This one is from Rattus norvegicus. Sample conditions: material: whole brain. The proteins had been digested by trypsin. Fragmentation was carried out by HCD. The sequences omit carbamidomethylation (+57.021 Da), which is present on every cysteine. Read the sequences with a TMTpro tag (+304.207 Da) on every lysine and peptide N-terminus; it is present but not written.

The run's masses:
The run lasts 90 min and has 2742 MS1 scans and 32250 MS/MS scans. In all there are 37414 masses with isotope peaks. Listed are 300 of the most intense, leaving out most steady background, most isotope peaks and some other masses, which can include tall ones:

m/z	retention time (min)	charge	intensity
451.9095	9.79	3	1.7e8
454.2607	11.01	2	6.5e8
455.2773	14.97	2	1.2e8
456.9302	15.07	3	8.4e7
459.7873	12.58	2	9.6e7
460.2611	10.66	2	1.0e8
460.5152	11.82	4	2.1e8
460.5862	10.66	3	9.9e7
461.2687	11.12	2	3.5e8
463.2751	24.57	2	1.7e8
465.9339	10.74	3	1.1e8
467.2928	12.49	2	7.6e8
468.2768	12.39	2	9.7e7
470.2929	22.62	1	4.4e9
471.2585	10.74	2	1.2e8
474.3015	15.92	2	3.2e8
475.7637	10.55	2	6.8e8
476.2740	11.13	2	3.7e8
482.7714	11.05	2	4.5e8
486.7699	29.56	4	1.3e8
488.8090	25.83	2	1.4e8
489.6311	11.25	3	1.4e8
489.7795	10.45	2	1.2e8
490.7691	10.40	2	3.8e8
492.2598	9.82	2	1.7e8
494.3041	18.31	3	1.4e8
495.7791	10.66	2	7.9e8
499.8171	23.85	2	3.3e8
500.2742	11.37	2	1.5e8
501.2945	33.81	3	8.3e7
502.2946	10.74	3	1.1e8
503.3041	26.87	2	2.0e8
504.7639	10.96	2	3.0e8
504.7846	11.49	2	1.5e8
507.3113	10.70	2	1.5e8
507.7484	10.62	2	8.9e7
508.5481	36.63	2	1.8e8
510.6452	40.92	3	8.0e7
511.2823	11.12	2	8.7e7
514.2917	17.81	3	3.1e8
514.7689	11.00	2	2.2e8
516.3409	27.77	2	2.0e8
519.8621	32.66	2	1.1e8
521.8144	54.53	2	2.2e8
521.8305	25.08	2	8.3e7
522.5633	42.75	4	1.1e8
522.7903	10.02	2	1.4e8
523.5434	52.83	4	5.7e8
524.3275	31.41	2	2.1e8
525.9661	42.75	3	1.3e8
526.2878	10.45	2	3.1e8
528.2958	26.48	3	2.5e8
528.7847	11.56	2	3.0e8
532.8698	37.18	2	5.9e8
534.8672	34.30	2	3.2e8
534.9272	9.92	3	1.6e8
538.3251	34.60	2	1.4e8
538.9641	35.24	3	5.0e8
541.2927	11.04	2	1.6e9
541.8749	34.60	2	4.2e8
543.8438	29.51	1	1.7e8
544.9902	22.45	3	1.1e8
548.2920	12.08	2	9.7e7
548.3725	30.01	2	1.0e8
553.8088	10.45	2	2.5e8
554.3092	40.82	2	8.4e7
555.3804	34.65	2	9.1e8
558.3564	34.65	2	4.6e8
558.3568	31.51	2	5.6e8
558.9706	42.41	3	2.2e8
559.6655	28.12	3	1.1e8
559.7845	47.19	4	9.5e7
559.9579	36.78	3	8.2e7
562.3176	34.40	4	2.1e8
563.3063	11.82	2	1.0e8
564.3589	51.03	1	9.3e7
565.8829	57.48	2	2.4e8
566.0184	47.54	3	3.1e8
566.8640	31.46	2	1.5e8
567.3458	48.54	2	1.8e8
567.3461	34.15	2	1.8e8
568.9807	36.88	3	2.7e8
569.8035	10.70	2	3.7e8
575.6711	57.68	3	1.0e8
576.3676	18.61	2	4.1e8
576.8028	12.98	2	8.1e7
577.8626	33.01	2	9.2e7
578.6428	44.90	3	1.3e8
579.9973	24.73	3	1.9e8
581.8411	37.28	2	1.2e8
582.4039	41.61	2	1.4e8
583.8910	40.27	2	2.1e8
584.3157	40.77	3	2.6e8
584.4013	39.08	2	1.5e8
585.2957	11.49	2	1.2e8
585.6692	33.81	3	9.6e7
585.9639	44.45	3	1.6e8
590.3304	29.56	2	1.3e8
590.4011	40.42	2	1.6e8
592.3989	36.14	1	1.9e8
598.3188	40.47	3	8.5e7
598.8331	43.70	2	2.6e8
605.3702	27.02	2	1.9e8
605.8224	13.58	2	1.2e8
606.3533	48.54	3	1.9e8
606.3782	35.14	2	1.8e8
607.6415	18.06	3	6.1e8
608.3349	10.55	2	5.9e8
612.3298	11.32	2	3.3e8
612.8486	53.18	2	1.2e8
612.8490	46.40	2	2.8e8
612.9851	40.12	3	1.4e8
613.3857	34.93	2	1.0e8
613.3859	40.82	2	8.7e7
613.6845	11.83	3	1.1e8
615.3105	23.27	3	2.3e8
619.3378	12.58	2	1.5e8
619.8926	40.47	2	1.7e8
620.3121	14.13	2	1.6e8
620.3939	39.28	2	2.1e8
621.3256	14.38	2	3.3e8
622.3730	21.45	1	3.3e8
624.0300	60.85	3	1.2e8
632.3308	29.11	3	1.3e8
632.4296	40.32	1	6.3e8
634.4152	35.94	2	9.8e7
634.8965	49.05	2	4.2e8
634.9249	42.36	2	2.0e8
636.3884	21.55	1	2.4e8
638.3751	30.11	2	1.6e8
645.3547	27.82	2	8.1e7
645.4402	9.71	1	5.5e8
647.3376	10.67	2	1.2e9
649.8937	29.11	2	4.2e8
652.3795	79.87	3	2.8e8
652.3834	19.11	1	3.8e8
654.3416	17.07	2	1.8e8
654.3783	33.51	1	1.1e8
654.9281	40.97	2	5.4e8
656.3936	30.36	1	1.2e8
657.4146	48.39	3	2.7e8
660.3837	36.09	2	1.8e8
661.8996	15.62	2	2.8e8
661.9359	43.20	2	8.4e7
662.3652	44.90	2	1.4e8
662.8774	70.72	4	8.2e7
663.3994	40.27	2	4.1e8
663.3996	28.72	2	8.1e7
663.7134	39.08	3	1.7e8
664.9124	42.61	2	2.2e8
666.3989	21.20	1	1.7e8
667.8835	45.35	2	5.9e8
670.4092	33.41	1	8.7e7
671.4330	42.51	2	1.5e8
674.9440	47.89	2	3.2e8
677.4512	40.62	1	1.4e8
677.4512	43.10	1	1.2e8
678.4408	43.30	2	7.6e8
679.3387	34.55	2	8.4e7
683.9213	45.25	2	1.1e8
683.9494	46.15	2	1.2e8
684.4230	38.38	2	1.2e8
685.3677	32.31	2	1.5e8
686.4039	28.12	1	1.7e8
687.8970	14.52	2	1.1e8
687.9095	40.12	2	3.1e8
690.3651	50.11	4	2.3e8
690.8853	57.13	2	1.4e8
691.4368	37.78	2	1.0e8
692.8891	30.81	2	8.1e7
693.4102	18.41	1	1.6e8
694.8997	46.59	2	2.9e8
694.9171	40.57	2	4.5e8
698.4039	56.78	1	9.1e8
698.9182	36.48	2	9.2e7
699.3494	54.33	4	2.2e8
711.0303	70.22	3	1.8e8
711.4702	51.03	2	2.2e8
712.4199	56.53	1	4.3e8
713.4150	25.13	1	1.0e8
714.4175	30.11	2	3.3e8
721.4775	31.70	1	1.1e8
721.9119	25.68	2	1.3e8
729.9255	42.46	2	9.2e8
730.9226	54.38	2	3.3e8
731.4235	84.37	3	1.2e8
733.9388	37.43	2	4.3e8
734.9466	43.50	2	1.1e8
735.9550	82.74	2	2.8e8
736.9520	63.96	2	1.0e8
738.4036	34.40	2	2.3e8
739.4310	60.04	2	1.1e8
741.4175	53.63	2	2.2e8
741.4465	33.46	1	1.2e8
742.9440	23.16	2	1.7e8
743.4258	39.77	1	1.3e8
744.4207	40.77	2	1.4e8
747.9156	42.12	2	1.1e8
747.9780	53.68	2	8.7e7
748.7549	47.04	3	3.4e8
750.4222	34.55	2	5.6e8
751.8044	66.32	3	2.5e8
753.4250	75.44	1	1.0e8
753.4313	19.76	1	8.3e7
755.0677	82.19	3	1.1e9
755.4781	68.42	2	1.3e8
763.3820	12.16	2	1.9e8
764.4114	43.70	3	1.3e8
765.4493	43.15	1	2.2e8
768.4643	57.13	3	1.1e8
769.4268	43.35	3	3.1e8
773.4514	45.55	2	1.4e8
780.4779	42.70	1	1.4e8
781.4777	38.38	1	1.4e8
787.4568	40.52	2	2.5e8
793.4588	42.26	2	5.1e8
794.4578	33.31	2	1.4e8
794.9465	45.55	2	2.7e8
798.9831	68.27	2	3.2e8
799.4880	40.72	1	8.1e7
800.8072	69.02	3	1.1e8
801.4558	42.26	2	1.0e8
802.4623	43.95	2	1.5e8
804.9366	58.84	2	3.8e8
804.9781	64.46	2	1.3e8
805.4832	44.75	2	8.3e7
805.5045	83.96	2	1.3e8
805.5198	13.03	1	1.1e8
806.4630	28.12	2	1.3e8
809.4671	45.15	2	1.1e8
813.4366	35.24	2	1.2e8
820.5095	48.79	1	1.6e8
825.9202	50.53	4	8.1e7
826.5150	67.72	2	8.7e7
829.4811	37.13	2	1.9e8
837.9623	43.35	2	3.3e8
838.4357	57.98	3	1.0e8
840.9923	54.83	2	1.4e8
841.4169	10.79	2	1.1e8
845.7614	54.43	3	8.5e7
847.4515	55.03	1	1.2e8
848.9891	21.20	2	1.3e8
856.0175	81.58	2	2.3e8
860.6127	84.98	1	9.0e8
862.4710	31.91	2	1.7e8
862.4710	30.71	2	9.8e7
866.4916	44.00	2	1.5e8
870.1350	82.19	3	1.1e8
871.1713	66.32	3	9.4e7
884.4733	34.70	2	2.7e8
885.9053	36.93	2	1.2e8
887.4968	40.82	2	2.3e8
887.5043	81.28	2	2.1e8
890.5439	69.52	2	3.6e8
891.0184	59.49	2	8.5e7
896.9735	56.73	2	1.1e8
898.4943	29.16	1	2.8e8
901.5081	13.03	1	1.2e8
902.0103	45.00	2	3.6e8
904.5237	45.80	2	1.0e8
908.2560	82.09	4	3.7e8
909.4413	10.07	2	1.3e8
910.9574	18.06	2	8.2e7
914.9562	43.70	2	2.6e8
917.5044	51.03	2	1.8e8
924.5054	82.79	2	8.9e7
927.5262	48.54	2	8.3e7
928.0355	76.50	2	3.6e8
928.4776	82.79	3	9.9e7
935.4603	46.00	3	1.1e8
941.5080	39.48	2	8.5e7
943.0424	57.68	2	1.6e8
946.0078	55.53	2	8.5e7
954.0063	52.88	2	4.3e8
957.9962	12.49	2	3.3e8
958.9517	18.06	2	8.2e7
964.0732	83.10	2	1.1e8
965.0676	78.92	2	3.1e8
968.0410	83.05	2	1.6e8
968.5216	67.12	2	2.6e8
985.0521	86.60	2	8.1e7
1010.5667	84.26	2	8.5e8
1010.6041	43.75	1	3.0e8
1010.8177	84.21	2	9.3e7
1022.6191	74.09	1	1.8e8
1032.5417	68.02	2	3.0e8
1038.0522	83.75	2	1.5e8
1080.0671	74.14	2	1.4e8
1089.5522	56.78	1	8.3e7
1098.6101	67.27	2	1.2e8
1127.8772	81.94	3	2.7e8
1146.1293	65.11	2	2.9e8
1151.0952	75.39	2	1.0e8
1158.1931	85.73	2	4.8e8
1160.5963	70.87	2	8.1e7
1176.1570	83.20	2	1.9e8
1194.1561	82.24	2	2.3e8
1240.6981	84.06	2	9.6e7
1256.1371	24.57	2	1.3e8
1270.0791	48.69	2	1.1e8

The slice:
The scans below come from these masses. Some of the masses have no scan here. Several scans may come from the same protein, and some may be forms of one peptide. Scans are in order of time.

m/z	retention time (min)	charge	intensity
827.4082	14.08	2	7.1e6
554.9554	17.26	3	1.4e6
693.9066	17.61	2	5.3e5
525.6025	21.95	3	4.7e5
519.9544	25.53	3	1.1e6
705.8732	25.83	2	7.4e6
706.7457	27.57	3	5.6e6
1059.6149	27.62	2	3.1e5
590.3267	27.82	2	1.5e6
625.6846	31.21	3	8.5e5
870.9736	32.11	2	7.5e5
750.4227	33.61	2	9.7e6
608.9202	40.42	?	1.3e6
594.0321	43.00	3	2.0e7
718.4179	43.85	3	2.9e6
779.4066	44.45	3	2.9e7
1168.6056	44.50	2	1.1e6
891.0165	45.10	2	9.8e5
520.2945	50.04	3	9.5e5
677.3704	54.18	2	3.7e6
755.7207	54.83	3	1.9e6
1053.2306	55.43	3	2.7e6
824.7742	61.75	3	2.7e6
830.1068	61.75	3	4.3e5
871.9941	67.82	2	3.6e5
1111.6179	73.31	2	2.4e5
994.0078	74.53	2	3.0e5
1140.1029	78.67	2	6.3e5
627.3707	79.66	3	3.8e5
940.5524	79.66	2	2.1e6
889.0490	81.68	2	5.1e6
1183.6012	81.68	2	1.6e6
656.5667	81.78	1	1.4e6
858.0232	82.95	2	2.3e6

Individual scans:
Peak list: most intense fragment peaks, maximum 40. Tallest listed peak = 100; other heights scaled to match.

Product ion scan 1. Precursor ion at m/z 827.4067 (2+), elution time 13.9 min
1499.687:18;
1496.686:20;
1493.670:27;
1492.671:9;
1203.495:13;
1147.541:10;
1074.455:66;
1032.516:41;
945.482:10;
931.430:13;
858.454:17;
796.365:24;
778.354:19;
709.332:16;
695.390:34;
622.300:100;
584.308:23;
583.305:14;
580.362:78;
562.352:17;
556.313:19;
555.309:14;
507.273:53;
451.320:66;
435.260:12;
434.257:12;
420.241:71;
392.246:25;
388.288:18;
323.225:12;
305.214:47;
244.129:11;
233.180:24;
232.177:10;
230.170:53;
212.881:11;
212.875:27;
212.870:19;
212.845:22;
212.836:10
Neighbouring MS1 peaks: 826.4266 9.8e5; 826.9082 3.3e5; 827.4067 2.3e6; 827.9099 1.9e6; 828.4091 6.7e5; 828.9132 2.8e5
Peptide matches:
#1 SDDSSYDEK [almost certain, 99%]
From: Serine--tRNA ligase, cytoplasmic (Sars1, Q6P799)
Peak annotations: 305.214 = intact tag, 392.246 = b(1), 451.320 = y(1), 507.273 = b(2), 562.352 = y(2)-18, 580.362 = y(2), 622.300 = b(3), 695.390 = y(3), 709.332 = b(4), 778.354 = b(5)-18, 796.365 = b(5), 858.454 = y(4), 945.482 = y(5), 1032.516 = y(6), 1074.455 = b(7), 1147.541 = y(7), 1203.495 = b(8)

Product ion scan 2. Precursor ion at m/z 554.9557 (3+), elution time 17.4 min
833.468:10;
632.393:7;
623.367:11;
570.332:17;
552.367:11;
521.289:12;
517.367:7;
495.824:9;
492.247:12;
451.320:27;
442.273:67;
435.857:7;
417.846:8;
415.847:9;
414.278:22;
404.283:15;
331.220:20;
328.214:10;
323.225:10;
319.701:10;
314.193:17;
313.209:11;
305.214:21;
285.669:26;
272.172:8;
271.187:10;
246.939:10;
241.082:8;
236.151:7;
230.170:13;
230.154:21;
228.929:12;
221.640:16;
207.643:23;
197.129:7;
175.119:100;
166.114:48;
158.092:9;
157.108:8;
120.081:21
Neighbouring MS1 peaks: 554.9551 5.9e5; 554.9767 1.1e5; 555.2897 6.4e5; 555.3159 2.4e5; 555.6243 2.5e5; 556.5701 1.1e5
Peptide matches:
#1 HQIEEEFDRR [highly likely, 90%]
From: Huntingtin (Htt, P51111)
Peak annotations: 120.081 = imm F, 157.108 = y(1)-18, 158.092 = y(1)-17, 166.114 = y(2)(2+), 175.119 = y(1), 221.640 = b(1)(2+), 285.669 = b(2)(2+), 305.214 = intact tag, 313.209 = y(2)-18, 314.193 = y(2)-17, 331.220 = y(2), 414.278 = a(1), 442.273 = b(1), 570.332 = b(2)

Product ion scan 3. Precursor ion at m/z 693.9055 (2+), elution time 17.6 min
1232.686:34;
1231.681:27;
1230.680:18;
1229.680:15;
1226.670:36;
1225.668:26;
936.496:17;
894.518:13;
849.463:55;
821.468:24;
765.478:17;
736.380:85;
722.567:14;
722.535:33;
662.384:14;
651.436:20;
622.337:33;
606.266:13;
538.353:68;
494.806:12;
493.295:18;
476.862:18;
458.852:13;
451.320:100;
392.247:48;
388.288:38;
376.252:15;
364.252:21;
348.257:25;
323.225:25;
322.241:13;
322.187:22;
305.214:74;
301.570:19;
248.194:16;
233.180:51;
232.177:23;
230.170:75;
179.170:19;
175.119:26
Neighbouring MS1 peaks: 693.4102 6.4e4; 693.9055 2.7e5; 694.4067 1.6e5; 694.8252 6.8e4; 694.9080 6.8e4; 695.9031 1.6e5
Peptide matches:
#1 STENISK [almost certain, 99%]
From: Regulation of nuclear pre-mRNA domain containing 2 (Rprd2, A0A0G2JTD1)
Peak annotations: 305.214 = intact tag, 364.252 = a(1), 392.247 = b(1), 451.320 = y(1), 493.295 = b(2), 538.353 = y(2), 622.337 = b(3), 651.436 = y(3), 736.380 = b(4), 765.478 = y(4), 821.468 = a(5), 849.463 = b(5), 894.518 = y(5), 936.496 = b(6)

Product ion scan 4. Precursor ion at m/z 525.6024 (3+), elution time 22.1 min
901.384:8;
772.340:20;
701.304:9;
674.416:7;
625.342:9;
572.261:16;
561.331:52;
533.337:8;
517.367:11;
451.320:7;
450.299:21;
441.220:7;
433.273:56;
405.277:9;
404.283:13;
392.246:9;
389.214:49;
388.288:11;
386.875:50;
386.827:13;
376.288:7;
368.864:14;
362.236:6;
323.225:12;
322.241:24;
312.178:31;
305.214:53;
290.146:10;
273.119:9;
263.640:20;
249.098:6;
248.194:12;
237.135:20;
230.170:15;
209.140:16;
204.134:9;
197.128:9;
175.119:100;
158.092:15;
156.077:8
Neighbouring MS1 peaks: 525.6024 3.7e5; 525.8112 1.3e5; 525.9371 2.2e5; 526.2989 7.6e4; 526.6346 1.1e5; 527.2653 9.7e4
Peptide matches:
#1 QQLEAEMEHR [almost certain, 99%]
From: Calmodulin-regulated spectrin-associated protein 2 (Camsap2, D4AEC2)
Peak annotations: 158.092 = y(1)-17, 175.119 = y(1), 305.214 = intact tag, 312.178 = y(2), 405.277 = a(1), 433.273 = b(1), 441.220 = y(3), 533.337 = a(2), 561.331 = b(2), 572.261 = y(4), 674.416 = b(3), 701.304 = y(5), 772.340 = y(6), 901.384 = y(7)

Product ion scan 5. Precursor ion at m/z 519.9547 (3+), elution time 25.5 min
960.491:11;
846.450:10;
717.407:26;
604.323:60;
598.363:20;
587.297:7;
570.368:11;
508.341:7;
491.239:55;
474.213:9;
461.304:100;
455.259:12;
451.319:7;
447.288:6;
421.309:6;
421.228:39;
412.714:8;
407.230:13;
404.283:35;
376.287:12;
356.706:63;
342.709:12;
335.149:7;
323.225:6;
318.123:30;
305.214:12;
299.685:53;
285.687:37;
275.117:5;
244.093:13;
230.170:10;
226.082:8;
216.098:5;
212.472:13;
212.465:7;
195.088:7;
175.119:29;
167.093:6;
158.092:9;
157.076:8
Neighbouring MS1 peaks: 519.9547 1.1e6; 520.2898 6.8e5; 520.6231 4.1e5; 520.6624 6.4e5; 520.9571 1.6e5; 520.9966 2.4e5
Peptide matches:
#1 VGHNEIIGVCR [almost certain, 99%]
From: Synaptotagmin-6 (Syt6, Q62746)
Peak annotations: 158.092 = y(1)-17, 167.093 = int. GH-28, 175.119 = y(1), 195.088 = int. GH, 216.098 = int. NE-28, 226.082 = int. NE-18, 244.093 = int. NE, 299.685 = b(3)(2+), 305.214 = intact tag, 318.123 = y(2)-17, 335.149 = y(2), 356.706 = b(4)(2+), 376.287 = a(1), 404.283 = b(1), 412.714 = b(5)-17(2+), 421.228 = b(5)(2+), 461.304 = b(2), 474.213 = y(4)-17, 491.239 = y(4), 570.368 = a(3), 587.297 = y(5)-17, 598.363 = b(3), 604.323 = y(5), 717.407 = y(6), 846.450 = y(7), 960.491 = y(8)

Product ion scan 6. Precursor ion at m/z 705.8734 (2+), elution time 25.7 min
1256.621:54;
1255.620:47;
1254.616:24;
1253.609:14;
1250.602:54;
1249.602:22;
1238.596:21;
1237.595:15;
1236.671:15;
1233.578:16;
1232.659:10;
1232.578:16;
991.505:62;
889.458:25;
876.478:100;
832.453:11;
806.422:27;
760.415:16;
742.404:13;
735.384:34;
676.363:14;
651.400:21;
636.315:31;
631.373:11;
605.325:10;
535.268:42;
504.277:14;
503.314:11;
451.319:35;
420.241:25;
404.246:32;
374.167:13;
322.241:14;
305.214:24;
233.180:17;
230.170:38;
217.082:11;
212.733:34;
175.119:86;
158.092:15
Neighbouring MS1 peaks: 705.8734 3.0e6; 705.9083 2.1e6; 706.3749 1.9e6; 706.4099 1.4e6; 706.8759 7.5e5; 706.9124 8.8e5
Peptide matches:
#1 DDTVATLSER [almost certain, 99%]
From: Trifunctional purine biosynthetic protein adenosine-3 (Gart, A6JLG8)
Peak annotations: 158.092 = y(1)-17, 175.119 = y(1), 217.082 = int. DT, 305.214 = intact tag, 374.167 = y(3)-17, 420.241 = b(1), 504.277 = y(4), 535.268 = b(2), 605.325 = y(5), 636.315 = b(3), 676.363 = y(6), 735.384 = b(4), 806.422 = b(5), 876.478 = y(8), 889.458 = b(6)-18, 991.505 = y(9)

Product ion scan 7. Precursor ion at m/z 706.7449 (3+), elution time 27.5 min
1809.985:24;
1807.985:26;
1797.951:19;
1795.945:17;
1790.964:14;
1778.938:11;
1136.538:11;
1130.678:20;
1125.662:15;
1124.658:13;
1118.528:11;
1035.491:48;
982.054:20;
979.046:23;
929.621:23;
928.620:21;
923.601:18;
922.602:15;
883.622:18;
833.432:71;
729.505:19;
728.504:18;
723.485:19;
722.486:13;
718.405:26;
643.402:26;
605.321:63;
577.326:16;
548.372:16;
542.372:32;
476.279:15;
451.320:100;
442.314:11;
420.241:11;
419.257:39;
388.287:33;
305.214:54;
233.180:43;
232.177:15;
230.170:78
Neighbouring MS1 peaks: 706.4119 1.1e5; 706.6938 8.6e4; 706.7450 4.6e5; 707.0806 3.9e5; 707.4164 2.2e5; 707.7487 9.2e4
Peptide matches:
#1 NGEIDSDTVKK [almost certain, 99%]
From: ATP-dependent 6-phosphofructokinase, platelet type (Pfkp, P47860)
Peak annotations: 305.214 = intact tag, 419.257 = b(1), 442.314 = y(2)(2+), 451.320 = y(1), 476.279 = b(2), 542.372 = y(4)(2+), 577.326 = a(3), 605.321 = b(3), 643.402 = y(6)(2+), 718.405 = b(4), 833.432 = b(5), 883.622 = y(2), 1035.491 = b(7), 1118.528 = b(8)-18, 1136.538 = b(8)

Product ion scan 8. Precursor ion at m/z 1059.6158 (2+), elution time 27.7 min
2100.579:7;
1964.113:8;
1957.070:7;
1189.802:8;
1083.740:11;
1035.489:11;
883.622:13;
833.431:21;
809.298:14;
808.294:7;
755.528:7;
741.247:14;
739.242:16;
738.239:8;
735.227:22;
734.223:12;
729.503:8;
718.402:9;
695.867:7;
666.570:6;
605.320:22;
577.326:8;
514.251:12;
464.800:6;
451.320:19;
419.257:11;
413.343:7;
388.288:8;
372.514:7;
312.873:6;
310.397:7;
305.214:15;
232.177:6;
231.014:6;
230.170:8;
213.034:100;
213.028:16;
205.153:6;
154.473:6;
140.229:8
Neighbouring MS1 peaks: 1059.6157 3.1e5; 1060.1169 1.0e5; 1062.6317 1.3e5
The same neutral mass as scan 7, at another charge and at about the same time. Recurring here: scan 7's b(1), b(3), b(4), b(5), b(7), y(1) and y(2).
Peptide matches:
#1 NGEIDSDTVKK [almost certain, 99%]
From: ATP-dependent 6-phosphofructokinase, platelet type (Pfkp, P47860)
Peak annotations: 305.214 = intact tag, 419.257 = b(1), 451.320 = y(1), 577.326 = a(3), 605.320 = b(3), 718.402 = b(4), 833.431 = b(5), 883.622 = y(2), 1035.489 = b(7), 1083.740 = y(4)

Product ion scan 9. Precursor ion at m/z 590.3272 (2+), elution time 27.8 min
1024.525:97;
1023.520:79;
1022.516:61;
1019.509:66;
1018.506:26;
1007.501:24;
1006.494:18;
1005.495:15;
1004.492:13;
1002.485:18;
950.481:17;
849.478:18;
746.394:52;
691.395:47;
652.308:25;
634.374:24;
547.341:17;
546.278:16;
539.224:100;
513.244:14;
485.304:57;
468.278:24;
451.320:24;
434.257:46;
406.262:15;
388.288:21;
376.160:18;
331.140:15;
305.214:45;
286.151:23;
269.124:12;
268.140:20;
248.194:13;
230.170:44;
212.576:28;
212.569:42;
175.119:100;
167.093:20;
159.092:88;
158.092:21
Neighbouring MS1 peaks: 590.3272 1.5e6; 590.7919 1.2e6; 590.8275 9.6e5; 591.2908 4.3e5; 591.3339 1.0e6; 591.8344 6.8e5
Peptide matches:
#1 ELSGWQR [almost certain, 98%]
From: Tight junction protein 2 (Tjp2, A6I0Q0)
Peak annotations: 158.092 = y(1)-17, 159.092 = imm W, 175.119 = y(1), 286.151 = y(2)-17, 305.214 = intact tag, 331.140 = int. SGW, 406.262 = a(1), 434.257 = b(1), 546.278 = y(4), 547.341 = b(2), 634.374 = b(3), 691.395 = b(4), 746.394 = y(6)

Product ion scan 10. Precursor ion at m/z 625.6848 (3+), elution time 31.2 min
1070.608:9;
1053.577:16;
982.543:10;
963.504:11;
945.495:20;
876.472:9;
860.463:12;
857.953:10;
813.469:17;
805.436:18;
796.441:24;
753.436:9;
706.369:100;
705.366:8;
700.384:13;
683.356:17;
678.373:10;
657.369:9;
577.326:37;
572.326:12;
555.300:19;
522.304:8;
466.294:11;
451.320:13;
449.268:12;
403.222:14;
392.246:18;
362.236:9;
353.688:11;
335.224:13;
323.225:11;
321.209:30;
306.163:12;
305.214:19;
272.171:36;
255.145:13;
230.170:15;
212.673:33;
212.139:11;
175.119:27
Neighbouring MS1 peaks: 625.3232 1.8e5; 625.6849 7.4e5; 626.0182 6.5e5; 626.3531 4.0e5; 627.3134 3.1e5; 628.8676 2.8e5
Peptide matches:
#1 SGQEVASVIQSGRPR [almost certain, 99%]
From: Transmembrane and coiled-coil domain family 1 (Tmcc1, D3ZH14)
Peak annotations: 175.119 = y(1), 255.145 = y(2)-17, 272.171 = y(2), 305.214 = intact tag, 392.246 = b(1), 449.268 = b(2), 555.300 = y(5)-17, 572.326 = y(5), 577.326 = b(3), 678.373 = a(4), 683.356 = y(6)-17, 700.384 = y(6), 706.369 = b(4), 796.441 = y(7)-17, 805.436 = b(5), 813.469 = y(7), 876.472 = b(6), 945.495 = b(7)-18, 963.504 = b(7), 982.543 = y(9)-17, 1053.577 = y(10)-17, 1070.608 = y(10)

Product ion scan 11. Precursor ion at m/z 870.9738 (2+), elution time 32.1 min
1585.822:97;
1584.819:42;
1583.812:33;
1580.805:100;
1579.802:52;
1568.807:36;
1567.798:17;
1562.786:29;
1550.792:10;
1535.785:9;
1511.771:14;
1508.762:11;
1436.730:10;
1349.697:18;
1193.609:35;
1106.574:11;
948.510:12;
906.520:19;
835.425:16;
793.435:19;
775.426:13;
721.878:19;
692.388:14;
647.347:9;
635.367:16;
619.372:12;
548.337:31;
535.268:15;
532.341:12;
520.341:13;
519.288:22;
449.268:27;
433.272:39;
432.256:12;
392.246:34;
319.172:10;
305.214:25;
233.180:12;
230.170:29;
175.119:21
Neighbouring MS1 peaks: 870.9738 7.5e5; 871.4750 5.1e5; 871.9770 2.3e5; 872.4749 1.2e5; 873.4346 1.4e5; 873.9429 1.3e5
Peptide matches:
#1 SGVSGTLSTQSLGSR [almost certain, 99%]
From: Protein Aster-A (Gramd1a, Q3KR56)
Peak annotations: 175.119 = y(1), 305.214 = intact tag, 319.172 = y(3), 392.246 = b(1), 432.256 = y(4), 449.268 = b(2), 519.288 = y(5), 520.341 = a(3), 548.337 = b(3), 635.367 = b(4), 647.347 = y(6), 692.388 = b(5), 775.426 = b(6)-18, 793.435 = b(6), 835.425 = y(8), 906.520 = b(7), 948.510 = y(9), 1106.574 = y(11), 1193.609 = y(12), 1349.697 = y(14)

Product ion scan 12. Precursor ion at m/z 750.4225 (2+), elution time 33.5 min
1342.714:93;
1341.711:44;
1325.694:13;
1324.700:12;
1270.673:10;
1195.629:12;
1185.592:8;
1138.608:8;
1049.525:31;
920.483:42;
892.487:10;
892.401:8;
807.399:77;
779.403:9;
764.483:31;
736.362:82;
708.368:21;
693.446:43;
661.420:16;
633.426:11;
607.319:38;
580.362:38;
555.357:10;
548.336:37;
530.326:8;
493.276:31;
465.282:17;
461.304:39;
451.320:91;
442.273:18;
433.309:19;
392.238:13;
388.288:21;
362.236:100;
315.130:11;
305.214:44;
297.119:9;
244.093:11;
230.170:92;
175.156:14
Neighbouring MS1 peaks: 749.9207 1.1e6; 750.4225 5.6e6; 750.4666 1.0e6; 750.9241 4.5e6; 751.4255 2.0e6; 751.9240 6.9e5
Peptide matches:
#1 GMNEALEK [almost certain, 99%]
From: Neurofilament light polypeptide (Nefl, P19527)
Peak annotations: 244.093 = int. NE, 297.119 = int. NEA-18, 305.214 = intact tag, 315.130 = int. NEA, 362.236 = b(1), 433.309 = y(1)-18, 451.320 = y(1), 465.282 = a(2), 493.276 = b(2), 580.362 = y(2), 607.319 = b(3), 693.446 = y(3), 708.368 = a(4), 736.362 = b(4), 764.483 = y(4), 779.403 = a(5), 807.399 = b(5), 892.487 = a(6), 920.483 = b(6), 1049.525 = b(7), 1138.608 = y(7)

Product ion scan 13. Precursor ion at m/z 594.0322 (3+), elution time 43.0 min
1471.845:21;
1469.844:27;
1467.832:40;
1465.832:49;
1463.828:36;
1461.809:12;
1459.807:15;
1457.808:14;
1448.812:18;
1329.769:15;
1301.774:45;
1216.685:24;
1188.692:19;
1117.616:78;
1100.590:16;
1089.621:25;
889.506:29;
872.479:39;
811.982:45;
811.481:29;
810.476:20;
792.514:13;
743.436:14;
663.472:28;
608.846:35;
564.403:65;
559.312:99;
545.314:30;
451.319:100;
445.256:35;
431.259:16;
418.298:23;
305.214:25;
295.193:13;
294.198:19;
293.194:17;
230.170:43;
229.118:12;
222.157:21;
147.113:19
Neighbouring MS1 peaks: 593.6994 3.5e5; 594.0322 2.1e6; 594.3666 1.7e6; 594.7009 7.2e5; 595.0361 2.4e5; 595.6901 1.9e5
Peptide matches:
#1 IREGEVEVLK [almost certain, 99%]
From: Caveolae-associated protein 1 (Cavin1, P85125)
Peak annotations: 229.118 = int. EV, 305.214 = intact tag, 418.298 = b(1), 445.256 = b(5)(2+), 451.319 = y(1), 559.312 = b(7)(2+), 564.403 = y(2), 608.846 = b(8)(2+), 663.472 = y(3), 743.436 = b(4)-17, 792.514 = y(4), 872.479 = b(5)-17, 889.506 = b(5), 1089.621 = a(7), 1100.590 = b(7)-17, 1117.616 = b(7), 1188.692 = a(8), 1216.685 = b(8), 1301.774 = a(9), 1329.769 = b(9)

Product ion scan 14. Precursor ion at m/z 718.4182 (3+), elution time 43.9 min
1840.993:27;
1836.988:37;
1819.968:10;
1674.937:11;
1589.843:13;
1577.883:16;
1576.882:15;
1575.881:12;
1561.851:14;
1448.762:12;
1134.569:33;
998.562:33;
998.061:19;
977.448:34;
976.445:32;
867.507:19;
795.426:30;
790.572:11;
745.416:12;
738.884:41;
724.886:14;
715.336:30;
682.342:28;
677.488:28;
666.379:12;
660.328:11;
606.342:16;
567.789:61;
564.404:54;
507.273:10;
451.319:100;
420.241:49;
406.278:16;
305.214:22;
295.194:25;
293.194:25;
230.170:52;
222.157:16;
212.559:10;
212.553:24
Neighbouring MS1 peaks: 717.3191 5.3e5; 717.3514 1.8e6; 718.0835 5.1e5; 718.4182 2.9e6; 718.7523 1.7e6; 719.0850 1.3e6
Peptide matches:
#1 DSVREQDQTLLLK [almost certain, 99%]
From: Cytoplasmic linker associated protein 1 (Clasp1, F1LNQ9)
Peak annotations: 305.214 = intact tag, 420.241 = b(1), 451.319 = y(1), 507.273 = b(2), 564.404 = y(2), 567.789 = b(7)(2+), 606.342 = b(3), 677.488 = y(3), 682.342 = b(9)(2+), 738.884 = b(10)(2+), 745.416 = b(4)-17, 790.572 = y(4), 795.426 = b(11)(2+), 867.507 = y(12)(2+), 1134.569 = b(7), 1561.851 = a(11), 1589.843 = b(11)

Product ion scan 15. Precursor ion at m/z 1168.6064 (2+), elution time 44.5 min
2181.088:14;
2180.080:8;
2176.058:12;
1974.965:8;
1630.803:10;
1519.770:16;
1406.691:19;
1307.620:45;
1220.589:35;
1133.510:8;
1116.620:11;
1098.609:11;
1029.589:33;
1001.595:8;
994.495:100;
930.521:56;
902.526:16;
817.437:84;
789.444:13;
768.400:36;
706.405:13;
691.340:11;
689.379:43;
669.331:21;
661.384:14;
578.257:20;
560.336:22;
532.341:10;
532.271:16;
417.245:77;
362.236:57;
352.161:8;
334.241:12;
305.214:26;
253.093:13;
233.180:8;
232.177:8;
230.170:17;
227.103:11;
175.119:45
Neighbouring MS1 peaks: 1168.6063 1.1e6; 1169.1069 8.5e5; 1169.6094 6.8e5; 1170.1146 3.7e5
Peptide matches:
#1 GPTEQLVSPEPEVHDIER [almost certain, 99%]
From: Protein phosphatase 1A (Ppm1a, P20650)
Peak annotations: 175.119 = y(1), 227.103 = int. PE, 253.093 = int. HD, 305.214 = intact tag, 334.241 = a(1), 352.161 = int. VHD, 362.236 = b(1), 417.245 = y(3), 532.271 = y(4), 532.341 = a(3), 560.336 = b(3), 578.257 = int. PEVHD, 661.384 = a(4), 669.331 = y(5), 689.379 = b(4), 691.340 = int. PEVHDI, 768.400 = y(6), 789.444 = a(5), 817.437 = b(5), 902.526 = a(6), 930.521 = b(6), 994.495 = y(8), 1001.595 = a(7), 1029.589 = b(7), 1098.609 = b(8)-18, 1116.620 = b(8), 1220.589 = y(10), 1307.620 = y(11), 1406.691 = y(12), 1519.770 = y(13), 1630.803 = y(14)-17, 1974.965 = y(17)

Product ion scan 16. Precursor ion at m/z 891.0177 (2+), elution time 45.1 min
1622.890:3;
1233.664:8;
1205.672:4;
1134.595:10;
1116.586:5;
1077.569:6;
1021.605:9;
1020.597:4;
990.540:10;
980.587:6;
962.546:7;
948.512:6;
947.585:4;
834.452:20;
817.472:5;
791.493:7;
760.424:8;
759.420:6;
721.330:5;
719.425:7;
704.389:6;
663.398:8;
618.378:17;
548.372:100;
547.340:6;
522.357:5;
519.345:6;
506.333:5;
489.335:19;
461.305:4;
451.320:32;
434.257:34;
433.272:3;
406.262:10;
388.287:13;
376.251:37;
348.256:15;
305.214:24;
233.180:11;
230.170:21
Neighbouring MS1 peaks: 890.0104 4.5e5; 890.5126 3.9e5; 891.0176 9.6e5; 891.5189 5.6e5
Peptide matches:
#1 ALETDGVSGVPK [almost certain, 99%]
From: SUZ12 polycomb repressive complex 2 subunit (Suz12, A0A8I6AIG5)
Peak annotations: 305.214 = intact tag, 348.256 = a(1), 376.251 = b(1), 451.320 = y(1), 489.335 = b(2), 548.372 = y(2), 618.378 = b(3), 719.425 = b(4), 791.493 = y(5), 834.452 = b(5), 947.585 = y(7), 962.546 = a(7), 990.540 = b(7), 1077.569 = b(8), 1116.586 = b(9)-18, 1134.595 = b(9), 1205.672 = a(10), 1233.664 = b(10)

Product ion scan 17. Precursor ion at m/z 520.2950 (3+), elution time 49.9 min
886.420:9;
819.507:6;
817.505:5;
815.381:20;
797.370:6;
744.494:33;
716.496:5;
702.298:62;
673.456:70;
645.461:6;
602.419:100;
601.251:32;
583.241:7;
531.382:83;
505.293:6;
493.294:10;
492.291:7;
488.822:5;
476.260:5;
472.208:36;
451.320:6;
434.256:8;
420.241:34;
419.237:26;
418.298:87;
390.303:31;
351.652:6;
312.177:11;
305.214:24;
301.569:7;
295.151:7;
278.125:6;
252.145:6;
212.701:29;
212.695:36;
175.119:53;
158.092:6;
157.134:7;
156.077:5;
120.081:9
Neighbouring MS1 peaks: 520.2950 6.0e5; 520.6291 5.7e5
Peptide matches:
#1 ILAAALTECHR [almost certain, 99%]
From: Ran GTPase-activating protein 1 (Rangap1, A0A0G2K5R3)
Peak annotations: 158.092 = y(1)-17, 175.119 = y(1), 295.151 = y(2)-17, 305.214 = intact tag, 312.177 = y(2), 351.652 = y(5)(2+), 390.303 = a(1), 418.298 = b(1), 472.208 = y(3), 531.382 = b(2), 583.241 = y(4)-18, 601.251 = y(4), 602.419 = b(3), 645.461 = a(4), 673.456 = b(4), 702.298 = y(5), 716.496 = a(5), 744.494 = b(5), 797.370 = y(6)-18, 815.381 = y(6), 886.420 = y(7)

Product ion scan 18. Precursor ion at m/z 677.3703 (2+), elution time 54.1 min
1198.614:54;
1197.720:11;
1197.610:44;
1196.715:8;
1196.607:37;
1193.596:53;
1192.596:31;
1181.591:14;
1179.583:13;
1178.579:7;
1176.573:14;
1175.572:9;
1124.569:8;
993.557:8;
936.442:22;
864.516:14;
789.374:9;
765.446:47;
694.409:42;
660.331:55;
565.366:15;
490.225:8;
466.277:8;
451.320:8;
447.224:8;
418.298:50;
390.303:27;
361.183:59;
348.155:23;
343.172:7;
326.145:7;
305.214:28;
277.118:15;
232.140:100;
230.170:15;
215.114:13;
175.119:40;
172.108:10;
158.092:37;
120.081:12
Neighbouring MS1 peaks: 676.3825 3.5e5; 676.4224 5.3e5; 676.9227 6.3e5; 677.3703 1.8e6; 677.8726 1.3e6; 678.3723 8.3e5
Peptide matches:
#1 LFEAVEEGR [almost certain, 99%]
From: U4/U6 small nuclear ribonucleoprotein Prp3 (Prpf3, A0A8I6GK69)
Peak annotations: 120.081 = imm F, 158.092 = y(1)-17, 175.119 = y(1), 215.114 = y(2)-17, 232.140 = y(2), 277.118 = int. FE, 305.214 = intact tag, 343.172 = y(3)-18, 348.155 = int. FEA, 361.183 = y(3), 390.303 = a(1), 418.298 = b(1), 447.224 = int. FEAV, 490.225 = y(4), 565.366 = b(2), 660.331 = y(6), 694.409 = b(3), 765.446 = b(4), 789.374 = y(7), 864.516 = b(5), 936.442 = y(8), 993.557 = b(6)

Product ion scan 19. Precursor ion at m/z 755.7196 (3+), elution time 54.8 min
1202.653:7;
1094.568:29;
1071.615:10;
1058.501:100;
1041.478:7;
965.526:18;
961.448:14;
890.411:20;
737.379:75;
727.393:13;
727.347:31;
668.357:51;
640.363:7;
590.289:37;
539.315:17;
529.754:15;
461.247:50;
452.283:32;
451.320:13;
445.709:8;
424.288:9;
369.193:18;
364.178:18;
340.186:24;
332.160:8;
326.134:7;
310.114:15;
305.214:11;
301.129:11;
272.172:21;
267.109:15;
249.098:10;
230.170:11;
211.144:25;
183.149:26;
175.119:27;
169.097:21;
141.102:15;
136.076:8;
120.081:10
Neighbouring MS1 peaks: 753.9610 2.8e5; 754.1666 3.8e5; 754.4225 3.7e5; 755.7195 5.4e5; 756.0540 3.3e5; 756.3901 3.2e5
Peptide matches:
#1 FSESPLEIPAYHEGASAR [almost certain, 99%]
From: Double zinc ribbon and ankyrin repeat-containing protein 1 (Dzank1, D4A039)
Peak annotations: 120.081 = imm F, 136.076 = imm Y, 141.102 = int. PA-28, 169.097 = int. PA, 175.119 = y(1), 183.149 = int. PL-28, 211.144 = int. PL, 249.098 = int. HE-18, 267.109 = int. HE, 301.129 = int. YH, 305.214 = intact tag, 332.160 = int. PAY, 340.186 = int. PLE, 364.178 = y(7)(2+), 424.288 = a(1), 445.709 = y(8)(2+), 452.283 = b(1), 461.247 = y(5), 529.754 = y(10)(2+), 539.315 = b(2), 590.289 = y(6), 640.363 = a(3), 668.357 = b(3), 727.347 = y(7), 737.379 = b(4)-18, 890.411 = y(8), 961.448 = y(9), 965.526 = b(6), 1041.478 = y(10)-17, 1058.501 = y(10), 1094.568 = b(7)

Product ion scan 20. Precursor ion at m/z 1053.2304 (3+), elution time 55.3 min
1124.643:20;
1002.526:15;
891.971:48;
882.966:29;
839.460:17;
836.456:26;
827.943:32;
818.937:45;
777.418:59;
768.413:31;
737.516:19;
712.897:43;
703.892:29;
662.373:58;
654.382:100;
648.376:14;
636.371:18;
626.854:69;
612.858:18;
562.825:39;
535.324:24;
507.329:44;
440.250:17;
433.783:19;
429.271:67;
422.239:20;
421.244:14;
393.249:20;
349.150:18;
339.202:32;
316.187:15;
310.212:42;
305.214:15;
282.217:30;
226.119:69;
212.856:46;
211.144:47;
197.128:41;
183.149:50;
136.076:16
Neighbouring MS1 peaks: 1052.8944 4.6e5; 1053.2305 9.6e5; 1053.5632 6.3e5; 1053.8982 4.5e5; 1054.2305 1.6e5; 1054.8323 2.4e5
Peptide matches:
#1 KEEEQATETQPIVYAPISASSASI [highly likely, 90%]
From: Clathrin heavy chain (Cltc, A0ABK0LMT5)
Peak annotations: 136.076 = imm Y, 183.149 = int. PI-28, 211.144 = int. PI, 226.119 = int. QP, 305.214 = intact tag, 310.212 = int. PIV, 339.202 = int. QPI, 433.783 = b(2)(2+), 440.250 = int. TQPI, 562.825 = b(4)(2+), 626.854 = b(5)(2+), 662.373 = b(6)(2+), 703.892 = b(7)-18(2+), 712.897 = b(7)(2+), 737.516 = b(1), 768.413 = b(8)-18(2+), 777.418 = b(8)(2+), 818.937 = b(9)-18(2+), 827.943 = b(9)(2+), 882.966 = b(10)-18(2+), 891.971 = b(10)(2+), 1124.643 = b(4)

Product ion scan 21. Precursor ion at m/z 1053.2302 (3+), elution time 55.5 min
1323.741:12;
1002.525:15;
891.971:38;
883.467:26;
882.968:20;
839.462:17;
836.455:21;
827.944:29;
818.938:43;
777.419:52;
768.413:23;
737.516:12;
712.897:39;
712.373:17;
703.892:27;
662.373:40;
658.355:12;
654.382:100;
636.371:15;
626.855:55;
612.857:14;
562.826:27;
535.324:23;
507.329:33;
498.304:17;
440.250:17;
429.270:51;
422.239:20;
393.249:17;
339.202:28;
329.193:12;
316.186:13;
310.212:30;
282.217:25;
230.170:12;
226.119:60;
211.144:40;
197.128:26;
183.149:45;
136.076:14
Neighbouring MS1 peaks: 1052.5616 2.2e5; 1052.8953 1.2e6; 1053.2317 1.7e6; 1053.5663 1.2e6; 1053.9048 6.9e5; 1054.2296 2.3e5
The same precursor as scan 20 and at about the same time. Shared peaks include scan 20's b(1), b(4)(2+), b(5)(2+), b(6)(2+), b(7)(2+), b(8)(2+), b(9)(2+) and b(10)(2+).
Peptide matches:
#1 KEEEQATETQPIVYAPISASSASI [highly likely, 90%]
From: Clathrin heavy chain (Cltc, A0ABK0LMT5)
Peak annotations: 136.076 = imm Y, 183.149 = int. PI-28, 211.144 = int. PI, 226.119 = int. QP, 310.212 = int. PIV, 339.202 = int. QPI, 440.250 = int. TQPI, 498.304 = b(3)(2+), 562.826 = b(4)(2+), 626.855 = b(5)(2+), 662.373 = b(6)(2+), 703.892 = b(7)-18(2+), 712.897 = b(7)(2+), 737.516 = b(1), 768.413 = b(8)-18(2+), 777.419 = b(8)(2+), 818.938 = b(9)-18(2+), 827.944 = b(9)(2+), 882.968 = b(10)-18(2+), 883.467 = b(10)-18(2+) isotope, 891.971 = b(10)(2+), 1323.741 = b(6)

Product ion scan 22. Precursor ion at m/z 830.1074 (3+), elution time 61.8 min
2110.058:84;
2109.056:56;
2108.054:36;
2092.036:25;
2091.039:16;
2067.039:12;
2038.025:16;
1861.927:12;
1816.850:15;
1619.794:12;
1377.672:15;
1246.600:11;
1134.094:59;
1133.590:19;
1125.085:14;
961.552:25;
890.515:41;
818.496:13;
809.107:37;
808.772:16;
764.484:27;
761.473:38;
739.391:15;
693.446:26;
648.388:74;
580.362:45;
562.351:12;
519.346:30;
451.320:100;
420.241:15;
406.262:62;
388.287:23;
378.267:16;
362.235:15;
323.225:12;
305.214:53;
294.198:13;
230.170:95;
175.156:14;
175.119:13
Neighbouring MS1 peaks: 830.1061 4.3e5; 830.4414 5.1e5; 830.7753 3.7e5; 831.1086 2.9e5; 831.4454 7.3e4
Compared with scan 12, the neutral mass is about 988.47 Da heavier. Shared peaks include that scan's y(1), y(2), y(3) and y(4).
Peptide matches:
#1 TLEIEACRGM(+15.99)NEALEK [almost certain, 99%]
From: Neurofilament light polypeptide (Nefl, P19527)
Peak annotations: 305.214 = intact tag, 378.267 = a(1), 406.262 = b(1), 451.320 = y(1), 519.346 = b(2), 562.351 = y(2)-18, 580.362 = y(2), 648.388 = b(3), 693.446 = y(3), 761.473 = b(4), 764.484 = y(4), 808.772 = prec-64(3+), 809.107 = prec-64(3+) isotope, 890.515 = b(5), 961.552 = b(6)

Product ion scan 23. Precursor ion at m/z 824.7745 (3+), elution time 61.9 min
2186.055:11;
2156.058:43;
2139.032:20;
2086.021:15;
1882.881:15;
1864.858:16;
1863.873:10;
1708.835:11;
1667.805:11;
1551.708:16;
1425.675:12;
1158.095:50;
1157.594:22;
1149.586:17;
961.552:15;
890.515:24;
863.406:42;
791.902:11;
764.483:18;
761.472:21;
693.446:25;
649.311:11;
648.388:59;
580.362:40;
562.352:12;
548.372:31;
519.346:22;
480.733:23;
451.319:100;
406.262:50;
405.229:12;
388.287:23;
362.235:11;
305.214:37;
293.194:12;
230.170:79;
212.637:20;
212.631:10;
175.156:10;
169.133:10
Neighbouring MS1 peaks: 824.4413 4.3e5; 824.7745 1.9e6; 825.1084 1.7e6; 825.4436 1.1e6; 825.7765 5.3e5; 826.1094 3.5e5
Against scan 22, the neutral mass is about 16.00 Da lighter. The peaks in common include scan 22's b(3), b(4), b(5), b(6), y(1), y(2), y(3) and y(4).
Peptide matches:
#1 TLEIEACRGMNEALEK [almost certain, 99%]
From: Neurofilament light polypeptide (Nefl, P19527)
Peak annotations: 305.214 = intact tag, 406.262 = b(1), 451.319 = y(1), 519.346 = b(2), 562.352 = y(2)-18, 580.362 = y(2), 648.388 = b(3), 693.446 = y(3), 761.472 = b(4), 764.483 = y(4), 791.902 = y(11)(2+), 890.515 = b(5), 961.552 = b(6), 1708.835 = b(12)

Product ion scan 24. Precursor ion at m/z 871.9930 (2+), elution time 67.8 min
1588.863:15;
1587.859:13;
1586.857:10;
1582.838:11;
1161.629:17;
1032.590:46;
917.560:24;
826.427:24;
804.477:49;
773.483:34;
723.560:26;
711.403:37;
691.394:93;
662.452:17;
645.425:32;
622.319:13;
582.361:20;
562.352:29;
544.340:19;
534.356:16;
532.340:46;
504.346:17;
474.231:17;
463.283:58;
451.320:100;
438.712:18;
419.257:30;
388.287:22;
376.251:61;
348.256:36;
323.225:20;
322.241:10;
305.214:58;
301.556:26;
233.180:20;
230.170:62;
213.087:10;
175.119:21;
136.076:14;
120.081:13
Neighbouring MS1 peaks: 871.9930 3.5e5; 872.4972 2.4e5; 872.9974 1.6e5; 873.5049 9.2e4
Peptide matches:
#1 ASVELLDEMK [almost certain, 99%]
From: Protein Aster-A (Gramd1a, Q3KR56)
Peak annotations: 305.214 = intact tag, 348.256 = a(1), 376.251 = b(1), 451.320 = y(1), 463.283 = b(2), 534.356 = a(3), 544.340 = b(3)-18, 562.352 = b(3), 582.361 = y(2), 691.394 = b(4), 711.403 = y(3), 804.477 = b(5), 826.427 = y(4), 917.560 = b(6), 1032.590 = b(7), 1161.629 = b(8)

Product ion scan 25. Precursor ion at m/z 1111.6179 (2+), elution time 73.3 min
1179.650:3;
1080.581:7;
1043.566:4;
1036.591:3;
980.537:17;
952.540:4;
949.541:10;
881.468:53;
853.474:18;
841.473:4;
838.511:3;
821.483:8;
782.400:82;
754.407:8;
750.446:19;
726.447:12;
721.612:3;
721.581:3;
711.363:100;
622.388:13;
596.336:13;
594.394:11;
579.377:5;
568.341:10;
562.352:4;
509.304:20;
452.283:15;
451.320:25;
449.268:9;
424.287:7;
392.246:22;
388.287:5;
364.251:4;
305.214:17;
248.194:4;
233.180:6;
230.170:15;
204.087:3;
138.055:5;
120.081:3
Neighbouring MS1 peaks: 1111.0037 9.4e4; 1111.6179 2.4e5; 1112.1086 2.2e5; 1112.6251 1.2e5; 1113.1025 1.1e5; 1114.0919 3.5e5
Peptide matches:
#1 FGIQAQMVTTDFQK [highly likely, 90%]
From: Proteasome subunit beta type-3 (Psmb3, P40112)
Peak annotations: 120.081 = imm F, 305.214 = intact tag, 424.287 = a(1), 451.320 = y(1), 452.283 = b(1), 509.304 = b(2), 562.352 = y(2)-17, 579.377 = y(2), 594.394 = a(3), 622.388 = b(3), 726.447 = y(3), 750.446 = b(4), 821.483 = b(5), 841.473 = y(4), 949.541 = b(6), 1043.566 = y(6), 1080.581 = b(7), 1179.650 = b(8)

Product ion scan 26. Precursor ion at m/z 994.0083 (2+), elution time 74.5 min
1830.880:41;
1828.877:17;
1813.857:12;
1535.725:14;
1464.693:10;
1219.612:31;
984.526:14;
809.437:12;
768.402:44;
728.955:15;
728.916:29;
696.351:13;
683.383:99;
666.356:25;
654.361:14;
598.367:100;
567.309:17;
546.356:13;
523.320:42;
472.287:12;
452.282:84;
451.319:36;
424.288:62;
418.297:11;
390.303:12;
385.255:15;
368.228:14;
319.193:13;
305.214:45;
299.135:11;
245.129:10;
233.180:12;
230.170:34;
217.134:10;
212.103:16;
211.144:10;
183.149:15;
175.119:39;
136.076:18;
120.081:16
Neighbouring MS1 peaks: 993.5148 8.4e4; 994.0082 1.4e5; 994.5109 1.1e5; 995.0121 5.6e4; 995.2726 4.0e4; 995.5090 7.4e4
Peptide matches:
#1 FAMNPFYEPNSPIR [almost certain, 99%]
From: Trafficking protein particle complex subunit 2B (Trappc2b, D3ZVF4)
Peak annotations: 120.081 = imm F, 136.076 = imm Y, 175.119 = y(1), 183.149 = int. PI-28, 211.144 = int. PI, 212.103 = int. NP, 217.134 = int. PF-28, 245.129 = int. PF, 299.135 = int. PNS, 305.214 = intact tag, 368.228 = y(3)-17, 385.255 = y(3), 424.288 = a(1), 452.282 = b(1), 472.287 = y(4), 523.320 = b(2), 654.361 = b(3), 666.356 = y(6)-17, 683.383 = y(6), 768.402 = b(4), 1219.612 = y(10), 1464.693 = y(12), 1535.725 = y(13)

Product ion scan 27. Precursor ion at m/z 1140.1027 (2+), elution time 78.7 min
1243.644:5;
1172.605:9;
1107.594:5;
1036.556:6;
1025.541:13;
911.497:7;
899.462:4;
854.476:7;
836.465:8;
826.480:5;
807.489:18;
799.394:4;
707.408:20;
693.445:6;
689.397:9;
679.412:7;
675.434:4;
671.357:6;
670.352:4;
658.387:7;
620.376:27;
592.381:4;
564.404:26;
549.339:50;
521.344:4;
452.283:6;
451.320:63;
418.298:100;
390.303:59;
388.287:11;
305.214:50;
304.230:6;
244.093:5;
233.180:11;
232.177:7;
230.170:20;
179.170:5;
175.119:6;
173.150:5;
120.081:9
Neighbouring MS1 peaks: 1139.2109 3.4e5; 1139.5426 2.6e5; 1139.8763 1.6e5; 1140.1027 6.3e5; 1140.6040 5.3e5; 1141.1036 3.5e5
Peptide matches:
#1 IMASFGNFANDNEIK [almost certain, 99%]
From: Huntingtin (Htt, P51111)
Peak annotations: 120.081 = imm F, 244.093 = int. NE, 305.214 = intact tag, 390.303 = a(1), 418.298 = b(1), 451.320 = y(1), 521.344 = a(2), 549.339 = b(2), 564.404 = y(2), 592.381 = a(3), 620.376 = b(3), 675.434 = y(3)-18, 679.412 = a(4), 689.397 = b(4)-18, 693.445 = y(3), 707.408 = b(4), 807.489 = y(4), 826.480 = a(5), 836.465 = b(5)-18, 854.476 = b(5), 911.497 = b(6), 1025.541 = b(7), 1036.556 = y(6), 1107.594 = y(7), 1172.605 = b(8), 1243.644 = b(9)

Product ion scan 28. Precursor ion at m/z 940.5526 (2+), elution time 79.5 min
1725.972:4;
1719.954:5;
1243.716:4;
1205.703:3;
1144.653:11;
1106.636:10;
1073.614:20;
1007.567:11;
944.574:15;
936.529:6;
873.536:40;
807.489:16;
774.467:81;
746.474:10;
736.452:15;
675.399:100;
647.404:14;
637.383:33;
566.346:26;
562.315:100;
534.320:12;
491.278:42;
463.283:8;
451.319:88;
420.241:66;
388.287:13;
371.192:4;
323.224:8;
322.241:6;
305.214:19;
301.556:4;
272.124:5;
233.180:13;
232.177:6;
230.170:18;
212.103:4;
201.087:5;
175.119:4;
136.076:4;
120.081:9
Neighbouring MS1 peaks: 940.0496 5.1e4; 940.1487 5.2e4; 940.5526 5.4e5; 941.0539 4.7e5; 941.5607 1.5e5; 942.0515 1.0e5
Peptide matches:
#1 DAALVVAEAVADK [almost certain, 99%]
From: Ran GTPase-activating protein 1 (Rangap1, A0A0G2K5R3)
Peak annotations: 201.087 = int. AE, 272.124 = int. AEA, 305.214 = intact tag, 371.192 = int. VAEA, 420.241 = b(1), 451.319 = y(1), 463.283 = a(2), 491.278 = b(2), 534.320 = a(3), 562.315 = b(3), 566.346 = y(2), 637.383 = y(3), 647.404 = a(4), 675.399 = b(4), 736.452 = y(4), 746.474 = a(5), 774.467 = b(5), 807.489 = y(5), 873.536 = b(6), 936.529 = y(6), 944.574 = b(7), 1007.567 = y(7), 1073.614 = b(8), 1106.636 = y(8), 1144.653 = b(9), 1205.703 = y(9), 1243.716 = b(10)

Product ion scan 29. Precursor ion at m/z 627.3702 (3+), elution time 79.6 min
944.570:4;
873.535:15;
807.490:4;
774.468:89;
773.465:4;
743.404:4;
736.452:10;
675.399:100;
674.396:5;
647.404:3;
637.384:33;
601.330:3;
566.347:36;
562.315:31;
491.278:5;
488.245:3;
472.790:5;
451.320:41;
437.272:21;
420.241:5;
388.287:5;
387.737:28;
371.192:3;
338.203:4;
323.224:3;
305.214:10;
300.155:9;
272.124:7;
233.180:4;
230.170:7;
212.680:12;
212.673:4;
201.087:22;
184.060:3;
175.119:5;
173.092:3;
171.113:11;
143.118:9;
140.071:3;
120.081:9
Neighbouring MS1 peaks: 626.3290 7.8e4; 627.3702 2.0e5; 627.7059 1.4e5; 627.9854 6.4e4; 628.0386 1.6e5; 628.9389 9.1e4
The same neutral mass as scan 28, in a different charge state and at about the same time. Shared peaks include that scan's b(5), b(6), b(7), y(1), y(2), y(3), y(4) and y(5).
Peptide matches:
#1 DAALVVAEAVADK [almost certain, 99%]
From: Ran GTPase-activating protein 1 (Rangap1, A0A0G2K5R3)
Peak annotations: 143.118 = int. VA-28, 171.113 = int. VA, 173.092 = int. AE-28, 201.087 = int. AE, 272.124 = int. AEA, 300.155 = int. VAE, 305.214 = intact tag, 371.192 = int. VAEA, 420.241 = b(1), 451.320 = y(1), 491.278 = b(2), 562.315 = b(3), 566.347 = y(2), 637.384 = y(3), 647.404 = a(4), 675.399 = b(4), 736.452 = y(4), 774.468 = b(5), 807.490 = y(5), 873.535 = b(6), 944.570 = b(7)

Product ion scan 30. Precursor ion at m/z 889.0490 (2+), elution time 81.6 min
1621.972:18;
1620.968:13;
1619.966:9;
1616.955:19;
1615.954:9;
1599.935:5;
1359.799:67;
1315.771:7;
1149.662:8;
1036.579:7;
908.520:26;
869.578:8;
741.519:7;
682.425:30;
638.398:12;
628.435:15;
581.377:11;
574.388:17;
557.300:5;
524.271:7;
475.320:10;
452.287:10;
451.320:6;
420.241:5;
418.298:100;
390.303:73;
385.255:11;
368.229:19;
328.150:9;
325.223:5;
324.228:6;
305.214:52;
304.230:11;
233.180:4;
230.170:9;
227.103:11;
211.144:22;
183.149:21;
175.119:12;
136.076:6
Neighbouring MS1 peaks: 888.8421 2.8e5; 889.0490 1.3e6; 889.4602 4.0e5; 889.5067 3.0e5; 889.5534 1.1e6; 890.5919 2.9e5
Peptide matches:
#1 LPLLQPETPVPLR [almost certain, 99%]
From: Scribble planar cell polarity protein (Scrib, A0ABK0LKA1)
Peak annotations: 175.119 = y(1), 183.149 = int. PL-28, 211.144 = int. PL, 227.103 = int. PE, 305.214 = intact tag, 324.228 = int. PLL, 328.150 = int. PET, 368.229 = y(3)-17, 385.255 = y(3), 390.303 = a(1), 418.298 = b(1), 452.287 = int. PLLQ, 524.271 = int. PETPV, 581.377 = y(5), 628.435 = b(3), 682.425 = y(6), 741.519 = b(4), 869.578 = b(5), 908.520 = y(8), 1036.579 = y(9), 1149.662 = y(10), 1359.799 = y(12)

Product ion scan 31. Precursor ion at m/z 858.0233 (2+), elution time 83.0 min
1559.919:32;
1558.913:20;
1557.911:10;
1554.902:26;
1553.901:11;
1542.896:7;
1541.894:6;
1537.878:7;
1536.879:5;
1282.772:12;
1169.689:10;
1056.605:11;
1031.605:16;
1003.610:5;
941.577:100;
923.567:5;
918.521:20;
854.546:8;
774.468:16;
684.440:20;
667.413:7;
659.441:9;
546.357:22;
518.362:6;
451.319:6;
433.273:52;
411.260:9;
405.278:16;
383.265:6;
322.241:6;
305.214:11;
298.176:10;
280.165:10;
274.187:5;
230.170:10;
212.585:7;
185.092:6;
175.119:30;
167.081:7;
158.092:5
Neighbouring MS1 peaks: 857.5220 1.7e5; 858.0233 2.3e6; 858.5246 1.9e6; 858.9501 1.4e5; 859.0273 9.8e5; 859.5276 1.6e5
Peptide matches:
#1 QLLDSGLPSLLVR [almost certain, 99%]
From: Dual E2 ubiquitin-conjugating enzyme/E3 ubiquitin-protein ligase BIRC6 (Birc6, A0A0G2JZ53)
Peak annotations: 158.092 = y(1)-17, 167.081 = int. PS-18, 175.119 = y(1), 185.092 = int. PS, 274.187 = y(2), 280.165 = int. LPS-18, 298.176 = int. LPS, 305.214 = intact tag, 405.278 = a(1), 411.260 = int. LPSL, 433.273 = b(1), 518.362 = a(2), 546.357 = b(2), 659.441 = b(3), 667.413 = y(6)-17, 684.440 = y(6), 774.468 = b(4), 854.546 = y(8), 918.521 = b(6), 923.567 = y(9)-18, 941.577 = y(9), 1003.610 = a(7), 1031.605 = b(7), 1056.605 = y(10), 1169.689 = y(11), 1282.772 = y(12)

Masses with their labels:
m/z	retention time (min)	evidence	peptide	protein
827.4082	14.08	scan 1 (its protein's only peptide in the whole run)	SDDSSYDEK	Sars1 (rests on one peptide)
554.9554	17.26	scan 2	HQIEEEFDRR	Htt
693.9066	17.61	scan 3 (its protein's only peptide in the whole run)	STENISK	Rprd2 (rests on one peptide)
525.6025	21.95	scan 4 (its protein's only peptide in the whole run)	QQLEAEMEHR	Camsap2 (rests on one peptide)
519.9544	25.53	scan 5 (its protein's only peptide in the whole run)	VGHNEIIGVCR	Syt6 (rests on one peptide)
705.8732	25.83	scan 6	DDTVATLSER	Gart
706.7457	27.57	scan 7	NGEIDSDTVKK	Pfkp
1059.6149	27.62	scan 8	NGEIDSDTVKK	Pfkp
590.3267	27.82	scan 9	ELSGWQR	Tjp2
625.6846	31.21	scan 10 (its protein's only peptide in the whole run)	SGQEVASVIQSGRPR	Tmcc1 (rests on one peptide)
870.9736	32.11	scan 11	SGVSGTLSTQSLGSR	Gramd1a
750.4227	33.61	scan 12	GMNEALEK	Nefl
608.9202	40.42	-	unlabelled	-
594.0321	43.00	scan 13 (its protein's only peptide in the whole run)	IREGEVEVLK	Cavin1 (rests on one peptide)
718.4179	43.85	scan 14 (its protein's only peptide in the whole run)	DSVREQDQTLLLK	Clasp1 (rests on one peptide)
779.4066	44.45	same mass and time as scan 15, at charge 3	GPTEQLVSPEPEVHDIER	Ppm1a
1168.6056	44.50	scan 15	GPTEQLVSPEPEVHDIER	Ppm1a
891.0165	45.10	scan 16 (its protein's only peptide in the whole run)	ALETDGVSGVPK	Suz12 (rests on one peptide)
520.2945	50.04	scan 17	ILAAALTECHR	Rangap1
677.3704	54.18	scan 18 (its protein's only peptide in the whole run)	LFEAVEEGR	Prpf3 (rests on one peptide)
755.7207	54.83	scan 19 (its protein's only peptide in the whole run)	FSESPLEIPAYHEGASAR	Dzank1 (rests on one peptide)
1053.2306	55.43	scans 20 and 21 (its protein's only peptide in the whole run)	KEEEQATETQPIVYAPISASSASI	Cltc (rests on one peptide)
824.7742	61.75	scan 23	TLEIEACRGMNEALEK	Nefl
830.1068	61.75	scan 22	TLEIEACRGM(+15.99)NEALEK	Nefl
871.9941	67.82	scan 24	ASVELLDEMK	Gramd1a
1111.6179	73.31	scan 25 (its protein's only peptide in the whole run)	FGIQAQMVTTDFQK	Psmb3 (rests on one peptide)
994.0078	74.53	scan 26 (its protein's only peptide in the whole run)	FAMNPFYEPNSPIR	Trappc2b (rests on one peptide)
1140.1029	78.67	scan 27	IMASFGNFANDNEIK	Htt
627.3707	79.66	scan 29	DAALVVAEAVADK	Rangap1
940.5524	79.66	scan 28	DAALVVAEAVADK	Rangap1
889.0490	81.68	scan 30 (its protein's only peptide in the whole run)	LPLLQPETPVPLR	Scrib (rests on one peptide)
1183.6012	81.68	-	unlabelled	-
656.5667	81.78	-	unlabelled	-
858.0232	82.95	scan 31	QLLDSGLPSLLVR	Birc6

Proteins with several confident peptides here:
- Scans 2 and 27: 2 peptides of Huntingtin (Htt, P51111). These scans cover residues 205-219 and 3069-3078 of its 3110 residues.
- Scans 11 and 24: 2 peptides of Protein Aster-A (Gramd1a, Q3KR56). These scans cover residues 54-68 and 686-695 of its 723 residues.
- Scans 12, 22 and 23: 2 peptides of Neurofilament light polypeptide (Nefl, P19527). These scans cover residues 317-332 of its 542 residues.
- Scans 17, 28 and 29: 2 peptides of Ran GTPase-activating protein 1 (Rangap1, A0A0G2K5R3). These scans cover residues 209-219 and 356-368 of its 634 residues.